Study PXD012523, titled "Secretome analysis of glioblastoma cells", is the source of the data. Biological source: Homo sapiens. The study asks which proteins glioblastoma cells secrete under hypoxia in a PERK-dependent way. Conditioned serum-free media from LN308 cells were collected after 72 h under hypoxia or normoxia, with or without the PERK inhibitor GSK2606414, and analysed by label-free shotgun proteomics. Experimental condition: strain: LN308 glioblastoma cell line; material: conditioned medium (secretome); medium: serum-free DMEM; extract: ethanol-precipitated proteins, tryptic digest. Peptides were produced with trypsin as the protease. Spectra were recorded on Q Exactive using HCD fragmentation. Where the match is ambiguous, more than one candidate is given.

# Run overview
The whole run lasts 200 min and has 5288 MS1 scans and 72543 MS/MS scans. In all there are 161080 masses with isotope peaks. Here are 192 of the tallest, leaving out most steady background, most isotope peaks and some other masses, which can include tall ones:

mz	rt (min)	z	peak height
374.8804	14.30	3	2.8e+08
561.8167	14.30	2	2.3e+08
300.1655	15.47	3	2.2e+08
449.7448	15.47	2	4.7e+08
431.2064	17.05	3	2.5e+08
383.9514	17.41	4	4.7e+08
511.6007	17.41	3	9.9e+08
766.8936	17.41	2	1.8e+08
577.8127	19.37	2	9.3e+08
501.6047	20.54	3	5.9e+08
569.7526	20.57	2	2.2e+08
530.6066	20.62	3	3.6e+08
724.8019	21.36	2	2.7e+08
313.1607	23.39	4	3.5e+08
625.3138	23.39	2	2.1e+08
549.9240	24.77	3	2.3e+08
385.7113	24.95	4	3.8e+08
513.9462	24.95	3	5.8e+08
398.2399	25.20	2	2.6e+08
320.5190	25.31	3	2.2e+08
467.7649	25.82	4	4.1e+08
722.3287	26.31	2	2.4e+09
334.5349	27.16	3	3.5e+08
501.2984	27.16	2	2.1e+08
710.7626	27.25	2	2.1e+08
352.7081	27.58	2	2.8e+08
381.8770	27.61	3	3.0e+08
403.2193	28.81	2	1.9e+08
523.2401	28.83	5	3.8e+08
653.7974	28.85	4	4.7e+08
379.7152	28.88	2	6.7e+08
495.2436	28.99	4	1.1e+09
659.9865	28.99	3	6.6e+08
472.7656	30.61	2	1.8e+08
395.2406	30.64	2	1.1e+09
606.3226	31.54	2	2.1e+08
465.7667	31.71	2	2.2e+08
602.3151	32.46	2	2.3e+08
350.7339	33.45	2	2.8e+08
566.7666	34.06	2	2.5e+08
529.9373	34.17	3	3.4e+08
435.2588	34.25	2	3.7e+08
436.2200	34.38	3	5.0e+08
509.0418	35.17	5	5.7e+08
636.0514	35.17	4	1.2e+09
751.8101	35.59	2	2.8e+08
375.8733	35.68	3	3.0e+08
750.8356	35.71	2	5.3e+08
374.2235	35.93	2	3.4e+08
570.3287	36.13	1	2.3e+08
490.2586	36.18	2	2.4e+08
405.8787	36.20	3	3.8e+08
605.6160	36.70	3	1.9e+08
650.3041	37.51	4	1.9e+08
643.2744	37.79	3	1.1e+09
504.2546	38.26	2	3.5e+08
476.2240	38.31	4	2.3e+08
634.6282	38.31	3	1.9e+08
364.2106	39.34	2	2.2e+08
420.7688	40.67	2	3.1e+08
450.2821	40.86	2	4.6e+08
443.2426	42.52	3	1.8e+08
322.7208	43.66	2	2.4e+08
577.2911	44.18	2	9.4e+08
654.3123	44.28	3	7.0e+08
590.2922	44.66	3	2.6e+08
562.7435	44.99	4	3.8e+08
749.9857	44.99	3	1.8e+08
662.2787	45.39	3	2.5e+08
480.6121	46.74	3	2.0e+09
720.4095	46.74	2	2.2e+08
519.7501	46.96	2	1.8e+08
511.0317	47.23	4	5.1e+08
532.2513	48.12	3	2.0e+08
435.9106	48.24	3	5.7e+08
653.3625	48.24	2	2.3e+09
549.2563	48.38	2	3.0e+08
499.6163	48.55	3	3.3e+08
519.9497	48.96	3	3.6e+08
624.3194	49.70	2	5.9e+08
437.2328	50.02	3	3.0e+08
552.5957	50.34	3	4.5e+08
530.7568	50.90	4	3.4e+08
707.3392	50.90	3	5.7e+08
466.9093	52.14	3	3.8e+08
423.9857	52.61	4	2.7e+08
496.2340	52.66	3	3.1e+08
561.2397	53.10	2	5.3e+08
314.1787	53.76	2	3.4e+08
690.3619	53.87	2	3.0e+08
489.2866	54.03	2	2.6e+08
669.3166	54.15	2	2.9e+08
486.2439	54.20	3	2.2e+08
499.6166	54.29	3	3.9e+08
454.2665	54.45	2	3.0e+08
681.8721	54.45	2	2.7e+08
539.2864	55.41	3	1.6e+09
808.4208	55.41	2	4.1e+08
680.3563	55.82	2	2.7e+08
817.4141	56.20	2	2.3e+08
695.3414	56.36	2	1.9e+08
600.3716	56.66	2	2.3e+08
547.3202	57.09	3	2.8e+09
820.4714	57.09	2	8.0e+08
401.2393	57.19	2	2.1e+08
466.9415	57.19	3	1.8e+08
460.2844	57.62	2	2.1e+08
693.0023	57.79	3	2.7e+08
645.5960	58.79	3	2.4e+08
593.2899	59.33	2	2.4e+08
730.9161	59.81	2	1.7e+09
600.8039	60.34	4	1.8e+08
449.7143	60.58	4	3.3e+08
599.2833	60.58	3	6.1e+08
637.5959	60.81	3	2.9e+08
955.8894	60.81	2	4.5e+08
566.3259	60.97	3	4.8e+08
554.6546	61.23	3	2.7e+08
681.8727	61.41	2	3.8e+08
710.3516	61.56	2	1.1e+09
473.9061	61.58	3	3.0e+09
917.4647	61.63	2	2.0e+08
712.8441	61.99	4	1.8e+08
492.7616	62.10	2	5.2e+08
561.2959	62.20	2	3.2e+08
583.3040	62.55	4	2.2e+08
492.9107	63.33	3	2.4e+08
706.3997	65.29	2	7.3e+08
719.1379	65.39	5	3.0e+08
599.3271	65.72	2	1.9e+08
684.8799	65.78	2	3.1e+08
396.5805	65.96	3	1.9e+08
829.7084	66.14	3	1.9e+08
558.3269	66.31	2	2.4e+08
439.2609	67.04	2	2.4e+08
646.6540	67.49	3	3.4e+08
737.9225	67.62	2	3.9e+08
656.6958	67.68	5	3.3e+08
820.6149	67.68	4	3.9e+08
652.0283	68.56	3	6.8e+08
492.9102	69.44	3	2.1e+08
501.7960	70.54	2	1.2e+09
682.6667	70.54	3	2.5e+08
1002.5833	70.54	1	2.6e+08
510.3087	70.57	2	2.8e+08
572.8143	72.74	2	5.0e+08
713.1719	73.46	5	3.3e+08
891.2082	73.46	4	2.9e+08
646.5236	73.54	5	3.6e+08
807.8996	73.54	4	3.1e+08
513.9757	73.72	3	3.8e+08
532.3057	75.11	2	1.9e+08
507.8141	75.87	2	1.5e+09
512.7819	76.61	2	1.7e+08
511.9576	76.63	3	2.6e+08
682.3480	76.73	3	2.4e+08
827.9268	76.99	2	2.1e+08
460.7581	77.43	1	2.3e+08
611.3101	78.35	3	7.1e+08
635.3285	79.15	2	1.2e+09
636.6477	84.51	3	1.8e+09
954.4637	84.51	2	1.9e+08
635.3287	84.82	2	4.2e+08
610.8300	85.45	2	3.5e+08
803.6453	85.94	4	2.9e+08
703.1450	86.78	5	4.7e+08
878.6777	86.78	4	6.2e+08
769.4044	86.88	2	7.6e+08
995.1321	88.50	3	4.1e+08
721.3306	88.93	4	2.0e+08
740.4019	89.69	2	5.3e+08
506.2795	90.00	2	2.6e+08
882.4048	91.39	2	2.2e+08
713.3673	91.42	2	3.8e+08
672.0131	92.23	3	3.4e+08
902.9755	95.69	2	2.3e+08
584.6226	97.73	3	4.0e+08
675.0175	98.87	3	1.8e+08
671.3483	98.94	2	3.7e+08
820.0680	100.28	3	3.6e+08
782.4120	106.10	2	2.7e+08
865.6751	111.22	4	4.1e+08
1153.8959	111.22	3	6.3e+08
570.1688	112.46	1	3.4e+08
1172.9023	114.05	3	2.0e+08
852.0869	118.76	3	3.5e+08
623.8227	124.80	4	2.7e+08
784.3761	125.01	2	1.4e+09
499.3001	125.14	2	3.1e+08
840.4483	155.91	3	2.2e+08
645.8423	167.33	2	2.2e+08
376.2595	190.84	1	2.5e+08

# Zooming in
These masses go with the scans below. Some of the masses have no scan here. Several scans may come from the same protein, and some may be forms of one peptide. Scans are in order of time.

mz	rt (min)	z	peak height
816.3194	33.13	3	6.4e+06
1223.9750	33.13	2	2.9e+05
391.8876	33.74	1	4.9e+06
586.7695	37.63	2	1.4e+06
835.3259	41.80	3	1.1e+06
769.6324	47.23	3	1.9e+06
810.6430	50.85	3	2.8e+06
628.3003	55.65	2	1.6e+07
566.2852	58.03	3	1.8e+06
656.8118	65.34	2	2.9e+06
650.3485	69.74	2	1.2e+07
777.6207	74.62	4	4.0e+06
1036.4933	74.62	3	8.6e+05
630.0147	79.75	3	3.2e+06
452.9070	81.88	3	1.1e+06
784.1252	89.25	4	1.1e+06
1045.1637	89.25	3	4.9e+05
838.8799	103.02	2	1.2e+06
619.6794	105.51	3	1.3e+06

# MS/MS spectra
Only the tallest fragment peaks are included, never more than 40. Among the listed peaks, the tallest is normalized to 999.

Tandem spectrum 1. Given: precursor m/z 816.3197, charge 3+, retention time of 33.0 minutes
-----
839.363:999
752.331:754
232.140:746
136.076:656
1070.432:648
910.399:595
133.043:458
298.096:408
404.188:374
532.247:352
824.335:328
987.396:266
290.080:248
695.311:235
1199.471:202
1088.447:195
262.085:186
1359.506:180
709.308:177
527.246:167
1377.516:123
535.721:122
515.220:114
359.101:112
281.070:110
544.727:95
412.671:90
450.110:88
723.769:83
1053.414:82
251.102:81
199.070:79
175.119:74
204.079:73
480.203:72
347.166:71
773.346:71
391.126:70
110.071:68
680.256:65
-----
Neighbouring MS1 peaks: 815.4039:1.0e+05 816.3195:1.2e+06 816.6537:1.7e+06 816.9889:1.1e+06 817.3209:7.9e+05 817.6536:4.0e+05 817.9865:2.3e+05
Proposed sequence: C(cam)HPGTGVDYTC(cam)EC(cam)ASGYQGDGR - almost certain, 99%
Source protein: Nidogen-2 (NID2, Q14112)
Fragment ions: y1 at 175.12, y2 at 232.14, y3 at 347.17, y4 at 404.19, y5 at 532.25, y6 at 695.31, y7 at 752.33, y8 at 839.36, y9 at 910.40, y10 at 1070.43, y10^2 at 535.72, y11 at 1199.47, y12 at 1359.51, y12^2 at 680.26, b2 at 298.10, b7 at 709.31, b8 at 824.34, b8^2 at 412.67, b9 at 987.40, b10 at 1088.45, b10^2 at 544.73, b12 at 1377.52, y5-NH3 at 515.22, a1 at 133.04, int TC(cam) at 262.09, int C(cam)E at 290.08, int TC(cam)E at 391.13, int C(cam)EC(cam) at 450.11, int PGTGVD at 527.25, immonium H at 110.07, immonium Y at 136.08

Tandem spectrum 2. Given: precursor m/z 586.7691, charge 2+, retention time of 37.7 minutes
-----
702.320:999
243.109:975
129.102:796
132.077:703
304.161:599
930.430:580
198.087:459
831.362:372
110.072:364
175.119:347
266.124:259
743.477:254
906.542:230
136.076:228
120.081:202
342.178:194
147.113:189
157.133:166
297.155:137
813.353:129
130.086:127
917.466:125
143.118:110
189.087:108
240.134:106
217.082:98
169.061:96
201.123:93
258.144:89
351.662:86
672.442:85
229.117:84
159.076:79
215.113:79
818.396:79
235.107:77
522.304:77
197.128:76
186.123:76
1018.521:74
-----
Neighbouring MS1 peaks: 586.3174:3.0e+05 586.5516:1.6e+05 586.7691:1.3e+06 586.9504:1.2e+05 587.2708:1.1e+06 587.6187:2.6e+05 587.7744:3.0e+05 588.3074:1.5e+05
Proposed sequence: (cam)-GQVEPWDER - more likely than not, 70% / another sequence or form - less likely, 30%
Source protein: Nidogen-2 (NID2, Q14112), if the peptide is right
Fragment ions: y1 at 175.12, y2 at 304.16, y5 at 702.32, y5^2 at 351.66, y6 at 831.36, y7 at 930.43, b2 at 243.11, b3 at 342.18, y6-H2O at 813.35, a2 at 215.11, int VE-CO at 201.12, int VE at 229.12

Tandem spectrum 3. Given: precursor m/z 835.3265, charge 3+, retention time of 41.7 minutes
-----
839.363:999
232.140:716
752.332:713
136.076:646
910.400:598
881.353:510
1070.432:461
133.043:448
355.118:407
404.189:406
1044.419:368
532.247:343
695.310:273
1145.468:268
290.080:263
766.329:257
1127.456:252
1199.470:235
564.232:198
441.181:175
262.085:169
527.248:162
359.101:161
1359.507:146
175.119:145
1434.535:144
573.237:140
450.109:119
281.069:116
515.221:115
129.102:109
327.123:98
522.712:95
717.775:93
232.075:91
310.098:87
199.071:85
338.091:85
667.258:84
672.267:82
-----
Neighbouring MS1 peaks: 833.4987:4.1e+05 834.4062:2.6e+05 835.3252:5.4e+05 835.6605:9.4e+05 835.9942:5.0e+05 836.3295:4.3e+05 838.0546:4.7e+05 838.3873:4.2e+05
Against scan 1, this peptide measures about 57.02 Da heavier. Shared peaks include that scan's y5, y6, y7, y8, y9, y10, y11 and y12. Shifted by that mass, divided by the ion's charge: scan 1's b2 to 355.12, b7 to 766.33, b8 to 881.35, b8^2 to 441.18, b9 to 1044.42.
Proposed sequence: C(cam)H(cam)PGTGVDYTC(cam)EC(cam)ASGYQGDGR - more likely than not, 65% / (cam)-C(cam)HPGTGVDYTC(cam)EC(cam)ASGYQGDGR - less likely, 5% / another sequence or form - less likely, 30%
Source protein: Nidogen-2 (NID2, Q14112), if the peptide is right
Fragment ions (first sequence): y1 at 175.12, y2 at 232.14, y4 at 404.19, y5 at 532.25, y6 at 695.31, y7 at 752.33, y8 at 839.36, y9 at 910.40, y10 at 1070.43, y11 at 1199.47, y12 at 1359.51, b2 at 355.12, b6 at 667.26, b7 at 766.33, b8 at 881.35, b8^2 at 441.18, b9 at 1044.42, b9^2 at 522.71, b10 at 1145.47, b10^2 at 573.24, b12 at 1434.54, b12^2 at 717.78, y5-NH3 at 515.22, b10-H2O at 1127.46, b10-H2O^2 at 564.23, a1 at 133.04, a2 at 327.12, int C(cam)A at 232.08, int TC(cam) at 262.09, int C(cam)E at 290.08, int C(cam)EC(cam) at 450.11, int PGTGVD at 527.25, immonium Y at 136.08

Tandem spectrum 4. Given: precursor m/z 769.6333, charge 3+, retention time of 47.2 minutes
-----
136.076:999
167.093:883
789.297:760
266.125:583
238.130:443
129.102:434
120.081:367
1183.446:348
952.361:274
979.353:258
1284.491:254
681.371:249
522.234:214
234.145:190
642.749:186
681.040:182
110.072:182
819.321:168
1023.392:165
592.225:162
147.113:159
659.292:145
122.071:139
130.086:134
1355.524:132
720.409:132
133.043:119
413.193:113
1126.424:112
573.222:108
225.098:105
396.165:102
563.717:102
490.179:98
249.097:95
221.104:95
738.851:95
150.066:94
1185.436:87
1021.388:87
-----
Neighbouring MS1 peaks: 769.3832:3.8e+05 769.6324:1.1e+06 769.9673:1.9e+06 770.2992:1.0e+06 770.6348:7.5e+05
Proposed sequence: (cam)-HAFC(cam)TDYATGFC(cam)C(cam)HC(cam)QSK - about even, 50% / H(cam)AFC(cam)TDYATGFC(cam)C(cam)HC(cam)QSK - less likely, 25% / another sequence or form - less likely, 25%
Source protein: Nidogen-2 (NID2, Q14112), if the peptide is right
Fragment ions (first sequence): y1 at 147.11, y2 at 234.15, y4 at 522.23, y5 at 659.29, y6 at 819.32, y7 at 979.35, y7^2 at 490.18, y8 at 1126.42, y8^2 at 563.72, y9 at 1183.45, y9^2 at 592.23, y10 at 1284.49, y10^2 at 642.75, y11 at 1355.52, y16^2 at 1021.39, b2 at 266.13, b3 at 413.19, b4 at 573.22, b6 at 789.30, b7 at 952.36, b8 at 1023.39, y1-H2O at 129.10, y1-NH3 at 130.09, a1 at 167.09, a2 at 238.13, immonium H at 110.07, immonium F at 120.08, immonium C(cam) at 133.04, immonium Y at 136.08

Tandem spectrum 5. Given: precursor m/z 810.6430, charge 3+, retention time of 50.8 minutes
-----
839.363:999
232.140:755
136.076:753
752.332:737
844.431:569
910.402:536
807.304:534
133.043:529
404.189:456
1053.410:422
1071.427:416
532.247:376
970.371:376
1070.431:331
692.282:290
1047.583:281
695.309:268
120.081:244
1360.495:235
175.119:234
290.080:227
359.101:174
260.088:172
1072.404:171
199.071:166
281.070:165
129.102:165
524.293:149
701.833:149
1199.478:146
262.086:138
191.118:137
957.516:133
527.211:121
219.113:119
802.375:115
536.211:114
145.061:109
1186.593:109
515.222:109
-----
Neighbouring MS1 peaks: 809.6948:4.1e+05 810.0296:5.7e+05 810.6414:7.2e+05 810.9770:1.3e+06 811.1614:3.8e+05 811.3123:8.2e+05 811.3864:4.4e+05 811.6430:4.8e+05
Relative to scan 1, the neutral mass is about 17.03 Da lighter. The peaks in common include that scan's y4, y5, y6, y7, y8, y9, y10 and y11. Shifted by that mass: that scan's b2 to 281.07, b7 to 692.28, b8 to 807.30, b9 to 970.37, b10 to 1071.43.
Proposed sequence: C(pyrocam)HPGTGVDYTC(cam)EC(cam)ASGYQGDGR - more likely than not, 75% / another sequence or form - less likely, 25%
Source protein: Nidogen-2 (NID2, Q14112), if the peptide is right
Fragment ions: y1 at 175.12, y2 at 232.14, y4 at 404.19, y5 at 532.25, y6 at 695.31, y7 at 752.33, y8 at 839.36, y9 at 910.40, y10 at 1070.43, y11 at 1199.48, b2 at 281.07, b7 at 692.28, b8 at 807.30, b9 at 970.37, b10 at 1071.43, b10^2 at 536.21, b12 at 1360.50, y5-NH3 at 515.22, b10-H2O at 1053.41, b10-H2O^2 at 527.21, int SG at 145.06, int TC(cam) at 262.09, int C(cam)E at 290.08, immonium C(cam) at 133.04, immonium Y at 136.08

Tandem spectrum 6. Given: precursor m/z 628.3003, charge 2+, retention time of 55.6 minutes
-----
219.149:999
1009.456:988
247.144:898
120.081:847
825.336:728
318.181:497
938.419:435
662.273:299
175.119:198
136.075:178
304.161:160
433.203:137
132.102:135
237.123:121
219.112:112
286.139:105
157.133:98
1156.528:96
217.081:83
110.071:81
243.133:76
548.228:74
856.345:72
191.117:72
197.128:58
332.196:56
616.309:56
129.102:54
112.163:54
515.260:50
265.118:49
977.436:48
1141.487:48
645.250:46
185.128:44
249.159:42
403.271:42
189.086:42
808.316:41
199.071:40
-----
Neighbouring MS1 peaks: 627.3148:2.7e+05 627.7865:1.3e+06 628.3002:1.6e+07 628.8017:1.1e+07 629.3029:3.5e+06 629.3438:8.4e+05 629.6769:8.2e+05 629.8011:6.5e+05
Proposed sequence: VFALYNDEER - almost certain, 99%
Source protein: Nidogen-2 (NID2, Q14112)
Fragment ions: y1 at 175.12, y2 at 304.16, y3 at 433.20, y4 at 548.23, y5 at 662.27, y6 at 825.34, y7 at 938.42, y8 at 1009.46, y9 at 1156.53, b2 at 247.14, b3 at 318.18, y5-NH3 at 645.25, y6-NH3 at 808.32, a2 at 219.15, int AL-CO at 157.13, int AL at 185.13, int FA-CO at 191.12, int FA at 219.11, int FAL at 332.20, immonium F at 120.08, immonium Y at 136.08

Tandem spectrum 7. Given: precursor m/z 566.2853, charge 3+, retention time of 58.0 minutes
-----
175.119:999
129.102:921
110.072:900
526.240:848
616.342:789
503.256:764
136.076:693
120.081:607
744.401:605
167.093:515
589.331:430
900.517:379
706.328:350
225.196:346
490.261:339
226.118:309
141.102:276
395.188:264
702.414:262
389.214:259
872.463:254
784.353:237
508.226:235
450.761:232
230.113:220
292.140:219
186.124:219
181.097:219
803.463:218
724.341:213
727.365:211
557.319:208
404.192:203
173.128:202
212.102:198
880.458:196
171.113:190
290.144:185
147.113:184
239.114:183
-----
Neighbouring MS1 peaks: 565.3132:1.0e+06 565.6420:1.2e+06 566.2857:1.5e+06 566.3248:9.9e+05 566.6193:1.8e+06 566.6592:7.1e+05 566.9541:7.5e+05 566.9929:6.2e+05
Proposed sequence: H(cam)PSFPTTQQLNVDR - about even, 60% / (cam)-HPSFPTTQQLNVDR - less likely, 15% / another sequence or form - less likely, 25%
Source protein: Nidogen-2 (NID2, Q14112), if the peptide is right
Fragment ions (first sequence): y1 at 175.12, y2 at 290.14, y3 at 389.21, y4 at 503.26, y5 at 616.34, y6 at 744.40, y7 at 872.46, b2 at 292.14, b4 at 526.24, b6 at 724.34, y6-NH3 at 727.37, b4-H2O at 508.23, b6-H2O at 706.33, b7-H2O^2 at 404.19, a1 at 167.09, int TQ-H2O at 212.10, int TQ at 230.11, immonium H at 110.07, immonium F at 120.08

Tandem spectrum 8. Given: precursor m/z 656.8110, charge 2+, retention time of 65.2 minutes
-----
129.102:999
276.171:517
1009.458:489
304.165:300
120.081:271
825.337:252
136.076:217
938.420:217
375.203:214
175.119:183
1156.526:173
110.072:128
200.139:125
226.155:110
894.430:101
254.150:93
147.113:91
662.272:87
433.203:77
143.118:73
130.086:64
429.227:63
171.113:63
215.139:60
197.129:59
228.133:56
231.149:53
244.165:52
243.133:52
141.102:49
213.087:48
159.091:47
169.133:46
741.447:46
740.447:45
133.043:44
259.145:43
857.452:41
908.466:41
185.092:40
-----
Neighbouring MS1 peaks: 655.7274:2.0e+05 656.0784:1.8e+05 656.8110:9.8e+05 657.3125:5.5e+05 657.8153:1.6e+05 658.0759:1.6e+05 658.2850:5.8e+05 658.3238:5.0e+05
Against scan 6, the neutral mass is about 57.02 Da heavier. Shared peaks include scan 6's y1, y3, y5, y6, y7 and y9. Shifted by that mass: scan 6's b2 to 304.17, b3 to 375.20.
Proposed sequence: (cam)-VFALYNDEER - highly likely, 85% / another sequence or form - less likely, 15%
Source protein: Nidogen-2 (NID2, Q14112)
Fragment ions: y1 at 175.12, y3 at 433.20, y5 at 662.27, y6 at 825.34, y7 at 938.42, y9 at 1156.53, b2 at 304.17, b3 at 375.20, b8 at 1009.46, a1 at 129.10, a2 at 276.17, immonium F at 120.08, immonium Y at 136.08

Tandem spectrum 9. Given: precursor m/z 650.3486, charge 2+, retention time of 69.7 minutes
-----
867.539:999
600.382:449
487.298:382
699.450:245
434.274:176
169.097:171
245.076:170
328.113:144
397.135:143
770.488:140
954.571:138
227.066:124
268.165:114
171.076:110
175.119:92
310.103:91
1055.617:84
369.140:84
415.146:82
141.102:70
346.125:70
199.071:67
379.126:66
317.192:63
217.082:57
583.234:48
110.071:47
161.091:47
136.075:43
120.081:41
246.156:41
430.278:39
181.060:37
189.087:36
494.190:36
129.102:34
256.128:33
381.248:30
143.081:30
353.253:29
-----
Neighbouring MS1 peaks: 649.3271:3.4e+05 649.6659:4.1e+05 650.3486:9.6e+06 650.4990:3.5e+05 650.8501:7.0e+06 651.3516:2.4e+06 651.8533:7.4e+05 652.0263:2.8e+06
Proposed sequence: EDTSPAVLGLAAR - almost certain, 99%
Source protein: Nidogen-2 (NID2, Q14112)
Fragment ions: y1 at 175.12, y2 at 246.16, y3 at 317.19, y4 at 430.28, y5 at 487.30, y6 at 600.38, y7 at 699.45, y8 at 770.49, y9 at 867.54, y9^2 at 434.27, y10 at 954.57, y11 at 1055.62, b2 at 245.08, b3 at 346.13, b2-H2O at 227.07, b3-H2O at 328.11, b4-H2O at 415.15, b6-H2O at 583.23, a2 at 217.08, int PA-CO at 141.10, int AA at 143.08, int TS-CO at 161.09, int PA at 169.10, int TS-H2O at 171.08, int TS at 189.09, int SPA at 256.13, int PAV at 268.17, int PAVL at 381.25

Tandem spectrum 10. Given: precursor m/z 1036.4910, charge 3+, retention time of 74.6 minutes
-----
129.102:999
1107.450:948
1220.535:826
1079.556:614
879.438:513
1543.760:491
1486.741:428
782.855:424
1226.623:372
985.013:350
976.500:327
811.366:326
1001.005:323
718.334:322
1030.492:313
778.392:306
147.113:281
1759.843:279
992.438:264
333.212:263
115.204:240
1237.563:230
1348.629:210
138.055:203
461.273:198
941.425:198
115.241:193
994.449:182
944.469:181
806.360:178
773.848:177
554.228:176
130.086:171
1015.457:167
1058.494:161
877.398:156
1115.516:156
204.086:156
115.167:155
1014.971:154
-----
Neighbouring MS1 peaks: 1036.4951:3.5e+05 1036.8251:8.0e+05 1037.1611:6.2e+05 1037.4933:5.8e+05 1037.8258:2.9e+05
Proposed sequence: VGFC(cam)RGEADDLKSEGPYFSLTSTEQSVK - almost certain, 99%
Source protein: Nidogen-2 (NID2, Q14112)
Fragment ions: y1 at 147.11, y3 at 333.21, y4 at 461.27, y7 at 778.39, y8 at 879.44, y10 at 1079.56, y11 at 1226.62, y13 at 1486.74, y14 at 1543.76, y16 at 1759.84, y17^2 at 944.47, y18^2 at 1001.01, b7 at 806.36, b8 at 877.40, b10 at 1107.45, b10^2 at 554.23, b11 at 1220.54, b12 at 1348.63, b13^2 at 718.33, b14^2 at 782.86, b15^2 at 811.37, b17^2 at 941.43, y1-NH3 at 130.09, b14-H2O^2 at 773.85, a2 at 129.10, precursor-H2O^3 at 1030.49

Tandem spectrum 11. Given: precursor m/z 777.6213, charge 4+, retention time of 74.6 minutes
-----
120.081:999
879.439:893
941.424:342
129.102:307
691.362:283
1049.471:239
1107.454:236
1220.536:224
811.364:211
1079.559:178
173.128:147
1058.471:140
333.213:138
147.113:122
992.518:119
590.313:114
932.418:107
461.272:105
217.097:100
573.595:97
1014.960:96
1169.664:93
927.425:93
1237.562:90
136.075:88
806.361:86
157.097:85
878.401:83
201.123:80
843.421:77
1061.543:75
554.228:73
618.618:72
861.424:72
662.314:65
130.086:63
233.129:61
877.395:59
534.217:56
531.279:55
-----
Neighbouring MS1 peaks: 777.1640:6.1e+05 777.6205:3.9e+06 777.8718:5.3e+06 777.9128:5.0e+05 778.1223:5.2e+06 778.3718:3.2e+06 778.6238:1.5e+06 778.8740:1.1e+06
Same neutral mass as scan 10, at another charge and at about the same time. The peaks in common include that scan's b11, b15^2, b17^2, y1, y3, y4, y8 and y10.
Proposed sequence: VGFC(cam)RGEADDLKSEGPYFSLTSTEQSVK - almost certain, 99%
Source protein: Nidogen-2 (NID2, Q14112)
Fragment ions: y1 at 147.11, y3 at 333.21, y4 at 461.27, y5 at 590.31, y6 at 691.36, y8 at 879.44, y9 at 992.52, y10 at 1079.56, b2 at 157.10, b7 at 806.36, b8 at 877.40, b10 at 1107.45, b10^2 at 554.23, b11 at 1220.54, b15^2 at 811.36, b16^3 at 573.60, b17^2 at 941.42, b18^2 at 1014.96, b19^2 at 1058.47, y1-NH3 at 130.09, y8-H2O at 861.42, y10-H2O at 1061.54, y10-H2O^2 at 531.28, b17-H2O^2 at 932.42, b19-H2O^2 at 1049.47, a2 at 129.10, int SL-CO at 173.13, int SL at 201.12, immonium F at 120.08, immonium Y at 136.08

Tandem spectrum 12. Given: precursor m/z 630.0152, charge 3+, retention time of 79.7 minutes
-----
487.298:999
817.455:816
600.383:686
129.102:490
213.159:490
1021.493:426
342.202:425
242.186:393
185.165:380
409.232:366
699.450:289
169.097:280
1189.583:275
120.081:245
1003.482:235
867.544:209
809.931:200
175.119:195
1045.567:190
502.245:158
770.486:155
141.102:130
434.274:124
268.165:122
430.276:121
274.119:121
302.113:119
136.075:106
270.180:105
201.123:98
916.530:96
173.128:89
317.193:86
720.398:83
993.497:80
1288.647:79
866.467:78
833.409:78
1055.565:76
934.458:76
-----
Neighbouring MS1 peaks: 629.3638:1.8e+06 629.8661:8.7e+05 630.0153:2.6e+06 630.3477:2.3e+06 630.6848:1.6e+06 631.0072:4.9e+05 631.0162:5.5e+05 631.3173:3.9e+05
Relative to scan 9, this peptide measures about 588.34 Da heavier. Shared peaks include scan 9's y3, y4, y5, y6, y7, y8, y9 and y9^2. Moved by the same mass: that scan's b2 to 833.41 (b6 here), b3 to 934.46 (b7 here).
Proposed sequence: (cam)-VLYREDTSPAVLGLAAR - more likely than not, 75% / another sequence or form - less likely, 25%
Source protein: Nidogen-2 (NID2, Q14112), if the peptide is right
Fragment ions: y1 at 175.12, y3 at 317.19, y4 at 430.28, y5 at 487.30, y6 at 600.38, y7 at 699.45, y8 at 770.49, y9 at 867.54, y9^2 at 434.27, y15^2 at 809.93, y16^2 at 866.47, b2 at 270.18, b6 at 833.41, b7 at 934.46, b8 at 1021.49, b10 at 1189.58, b11 at 1288.65, b8-H2O at 1003.48, b8-H2O^2 at 502.25, a1 at 129.10, a2 at 242.19, a8 at 993.50, int PA-CO at 141.10, int PA at 169.10, int VL-CO at 185.17, int VL at 213.16, int PAV at 268.17, immonium Y at 136.08

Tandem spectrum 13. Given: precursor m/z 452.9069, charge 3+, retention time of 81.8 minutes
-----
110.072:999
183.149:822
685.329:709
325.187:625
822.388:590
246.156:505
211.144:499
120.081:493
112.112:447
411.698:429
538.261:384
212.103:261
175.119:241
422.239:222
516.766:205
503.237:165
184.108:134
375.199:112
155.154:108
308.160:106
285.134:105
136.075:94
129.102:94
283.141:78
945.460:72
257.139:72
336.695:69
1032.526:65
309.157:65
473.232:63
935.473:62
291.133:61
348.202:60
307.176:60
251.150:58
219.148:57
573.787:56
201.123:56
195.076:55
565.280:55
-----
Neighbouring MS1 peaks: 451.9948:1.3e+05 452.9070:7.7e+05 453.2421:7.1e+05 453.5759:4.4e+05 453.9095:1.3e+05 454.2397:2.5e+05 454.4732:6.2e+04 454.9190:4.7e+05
Proposed sequence: (+26)-LANPLHFYEAR - highly likely, 85% / another sequence or form - less likely, 15%
Source protein: Nidogen-2 (NID2, Q14112)
Fragment ions: y1 at 175.12, y2 at 246.16, y3 at 375.20, y4 at 538.26, y5 at 685.33, y6 at 822.39, y6^2 at 411.70, y7 at 935.47, y8 at 1032.53, y8^2 at 516.77, y9^2 at 573.79, b2 at 211.14, b3 at 325.19, b4 at 422.24, b6^2 at 336.70, y9-NH3^2 at 565.28, b3-H2O at 307.18, b3-NH3 at 308.16, a1 at 112.11, a2 at 183.15, int NP-CO at 184.11, int NP at 212.10, int LH at 251.15, int HF-CO at 257.14, int ANP at 283.14, int HF at 285.13, int PLH at 348.20, immonium H at 110.07, immonium F at 120.08, immonium Y at 136.08

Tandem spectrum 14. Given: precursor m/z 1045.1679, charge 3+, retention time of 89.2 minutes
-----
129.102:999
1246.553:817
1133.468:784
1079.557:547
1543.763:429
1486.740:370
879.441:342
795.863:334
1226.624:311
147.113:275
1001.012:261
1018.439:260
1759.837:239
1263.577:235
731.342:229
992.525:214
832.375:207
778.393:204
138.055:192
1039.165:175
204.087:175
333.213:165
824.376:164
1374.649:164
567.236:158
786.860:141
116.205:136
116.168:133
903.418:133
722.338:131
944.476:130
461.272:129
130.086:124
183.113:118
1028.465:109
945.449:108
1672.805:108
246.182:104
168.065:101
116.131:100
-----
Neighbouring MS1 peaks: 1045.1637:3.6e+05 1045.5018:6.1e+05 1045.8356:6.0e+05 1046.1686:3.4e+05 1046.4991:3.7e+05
Compared with scan 11, this peptide measures about 26.03 Da heavier. Shared peaks include scan 11's y1, y3, y4, y8, y9 and y10. Moved by the same mass, divided by the ion's charge: scan 11's b7 to 832.38, b8 to 903.42, b10 to 1133.47, b10^2 to 567.24, b11 to 1246.55.
Proposed sequence: (+26)-VGFC(cam)RGEADDLKSEGPYFSLTSTEQSVK - highly likely, 90%
Source protein: Nidogen-2 (NID2, Q14112)
Fragment ions: y1 at 147.11, y2 at 246.18, y3 at 333.21, y4 at 461.27, y7 at 778.39, y8 at 879.44, y9 at 992.53, y10 at 1079.56, y11 at 1226.62, y13 at 1486.74, y14 at 1543.76, y15 at 1672.81, y16 at 1759.84, y17^2 at 944.48, y18^2 at 1001.01, b2 at 183.11, b7 at 832.38, b8 at 903.42, b9 at 1018.44, b10 at 1133.47, b10^2 at 567.24, b11 at 1246.55, b12 at 1374.65, b13^2 at 731.34, b14^2 at 795.86, b15^2 at 824.38, y1-H2O at 129.10, y1-NH3 at 130.09, b13-H2O^2 at 722.34, b14-H2O^2 at 786.86, b23-H2O^2 at 1263.58, precursor-H2O^3 at 1039.17

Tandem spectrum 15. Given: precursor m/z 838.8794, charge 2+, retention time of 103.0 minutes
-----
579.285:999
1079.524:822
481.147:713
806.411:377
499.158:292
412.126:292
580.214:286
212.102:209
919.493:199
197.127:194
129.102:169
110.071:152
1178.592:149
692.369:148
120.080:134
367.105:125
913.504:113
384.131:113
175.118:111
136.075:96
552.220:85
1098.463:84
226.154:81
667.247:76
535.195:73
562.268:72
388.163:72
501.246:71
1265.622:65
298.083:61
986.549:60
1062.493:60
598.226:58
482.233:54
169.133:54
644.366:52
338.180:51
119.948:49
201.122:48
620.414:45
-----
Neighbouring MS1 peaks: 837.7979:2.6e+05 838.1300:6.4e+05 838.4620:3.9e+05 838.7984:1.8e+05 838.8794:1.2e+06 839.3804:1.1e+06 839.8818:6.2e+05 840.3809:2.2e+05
Proposed sequence: C(pyrocam)GPNSVC(cam)INLPGSYR - more likely than not, 70% / another sequence or form - less likely, 30%
Source protein: Nidogen-2 (NID2, Q14112), if the peptide is right
Fragment ions: y1 at 175.12, y2 at 338.18, y4 at 482.23, y5 at 579.29, y6 at 692.37, y7 at 806.41, y8 at 919.49, y9 at 1079.52, y10 at 1178.59, y11 at 1265.62, b3 at 298.08, b4 at 412.13, b5 at 499.16, b6 at 598.23, b10 at 1098.46, y9-NH3 at 1062.49, b5-H2O at 481.15, b6-H2O at 580.21, a4 at 384.13, int PN at 212.10, int C(cam)IN at 388.16, int C(cam)INL at 501.25, immonium Y at 136.08

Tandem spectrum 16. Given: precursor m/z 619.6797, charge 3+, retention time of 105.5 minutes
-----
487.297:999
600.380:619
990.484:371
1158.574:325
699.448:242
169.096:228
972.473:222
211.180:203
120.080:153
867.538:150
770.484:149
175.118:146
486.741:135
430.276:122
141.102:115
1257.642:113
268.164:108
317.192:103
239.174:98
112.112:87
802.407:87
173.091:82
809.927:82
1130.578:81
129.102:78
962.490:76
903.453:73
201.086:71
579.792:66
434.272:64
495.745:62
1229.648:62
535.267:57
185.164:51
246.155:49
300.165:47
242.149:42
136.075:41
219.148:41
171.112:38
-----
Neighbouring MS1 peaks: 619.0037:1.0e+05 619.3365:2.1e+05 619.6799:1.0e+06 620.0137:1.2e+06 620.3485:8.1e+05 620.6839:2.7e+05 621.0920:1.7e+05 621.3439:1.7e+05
Relative to scan 9, this peptide measures about 557.33 Da heavier. Recurring here: scan 9's y3, y4, y5, y6, y7, y8, y9 and y9^2. Shifted by that mass: scan 9's b2 to 802.41 (b6 here), b3 to 903.45 (b7 here).
Proposed sequence: (+26)-VLYREDTSPAVLGLAAR - more likely than not, 80% / another sequence or form - less likely, 20%
Source protein: Nidogen-2 (NID2, Q14112), if the peptide is right
Fragment ions: y1 at 175.12, y2 at 246.16, y3 at 317.19, y4 at 430.28, y5 at 487.30, y6 at 600.38, y7 at 699.45, y8 at 770.48, y9 at 867.54, y9^2 at 434.27, y15^2 at 809.93, b2 at 239.17, b6 at 802.41, b7 at 903.45, b8 at 990.48, b8^2 at 495.75, b10 at 1158.57, b10^2 at 579.79, b11 at 1257.64, y3-NH3 at 300.17, b8-H2O at 972.47, b8-H2O^2 at 486.74, b9-H2O^2 at 535.27, a2 at 211.18, a8 at 962.49, a10 at 1130.58, a11 at 1229.65, int PA-CO at 141.10, int PA at 169.10, int AV at 171.11, int GLA at 242.15, int PAV at 268.16, immonium Y at 136.08

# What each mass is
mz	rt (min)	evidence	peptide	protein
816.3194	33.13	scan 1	C(cam)HPGTGVDYTC(cam)EC(cam)ASGYQGDGR	NID2
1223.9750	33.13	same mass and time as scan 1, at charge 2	C(cam)HPGTGVDYTC(cam)EC(cam)ASGYQGDGR	NID2
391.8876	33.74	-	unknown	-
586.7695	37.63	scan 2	(cam)-GQVEPWDER (uncertain)	NID2, if the peptide is right
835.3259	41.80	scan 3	C(cam)H(cam)PGTGVDYTC(cam)EC(cam)ASGYQGDGR (uncertain)	NID2, if the peptide is right
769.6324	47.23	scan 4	(cam)-HAFC(cam)TDYATGFC(cam)C(cam)HC(cam)QSK (only a guess)	NID2, if the peptide is right
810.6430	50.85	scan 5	C(pyrocam)HPGTGVDYTC(cam)EC(cam)ASGYQGDGR (uncertain)	NID2, if the peptide is right
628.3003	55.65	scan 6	VFALYNDEER	NID2
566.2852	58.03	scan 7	H(cam)PSFPTTQQLNVDR (uncertain)	NID2, if the peptide is right
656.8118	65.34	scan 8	(cam)-VFALYNDEER	NID2
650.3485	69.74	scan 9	EDTSPAVLGLAAR	NID2
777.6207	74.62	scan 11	VGFC(cam)RGEADDLKSEGPYFSLTSTEQSVK	NID2
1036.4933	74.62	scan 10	VGFC(cam)RGEADDLKSEGPYFSLTSTEQSVK	NID2
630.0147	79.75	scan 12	(cam)-VLYREDTSPAVLGLAAR (uncertain)	NID2, if the peptide is right
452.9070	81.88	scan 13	(+26)-LANPLHFYEAR	NID2
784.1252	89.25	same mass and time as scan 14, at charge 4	(+26)-VGFC(cam)RGEADDLKSEGPYFSLTSTEQSVK	NID2
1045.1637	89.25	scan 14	(+26)-VGFC(cam)RGEADDLKSEGPYFSLTSTEQSVK	NID2
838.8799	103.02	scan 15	C(pyrocam)GPNSVC(cam)INLPGSYR (uncertain)	NID2, if the peptide is right
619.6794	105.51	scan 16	(+26)-VLYREDTSPAVLGLAAR (uncertain)	NID2, if the peptide is right

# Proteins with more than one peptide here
- Scans 1, 6, 8, 9, 10, 11, 13 and 14: 5 peptides of Nidogen-2 (NID2, Q14112). These scans cover residues 61-71, 126-138, 225-252, 729-738 and 776-797 of its 1375 residues. Scans 2, 3, 4, 5, 7, 12, 15 and 16 may belong here too.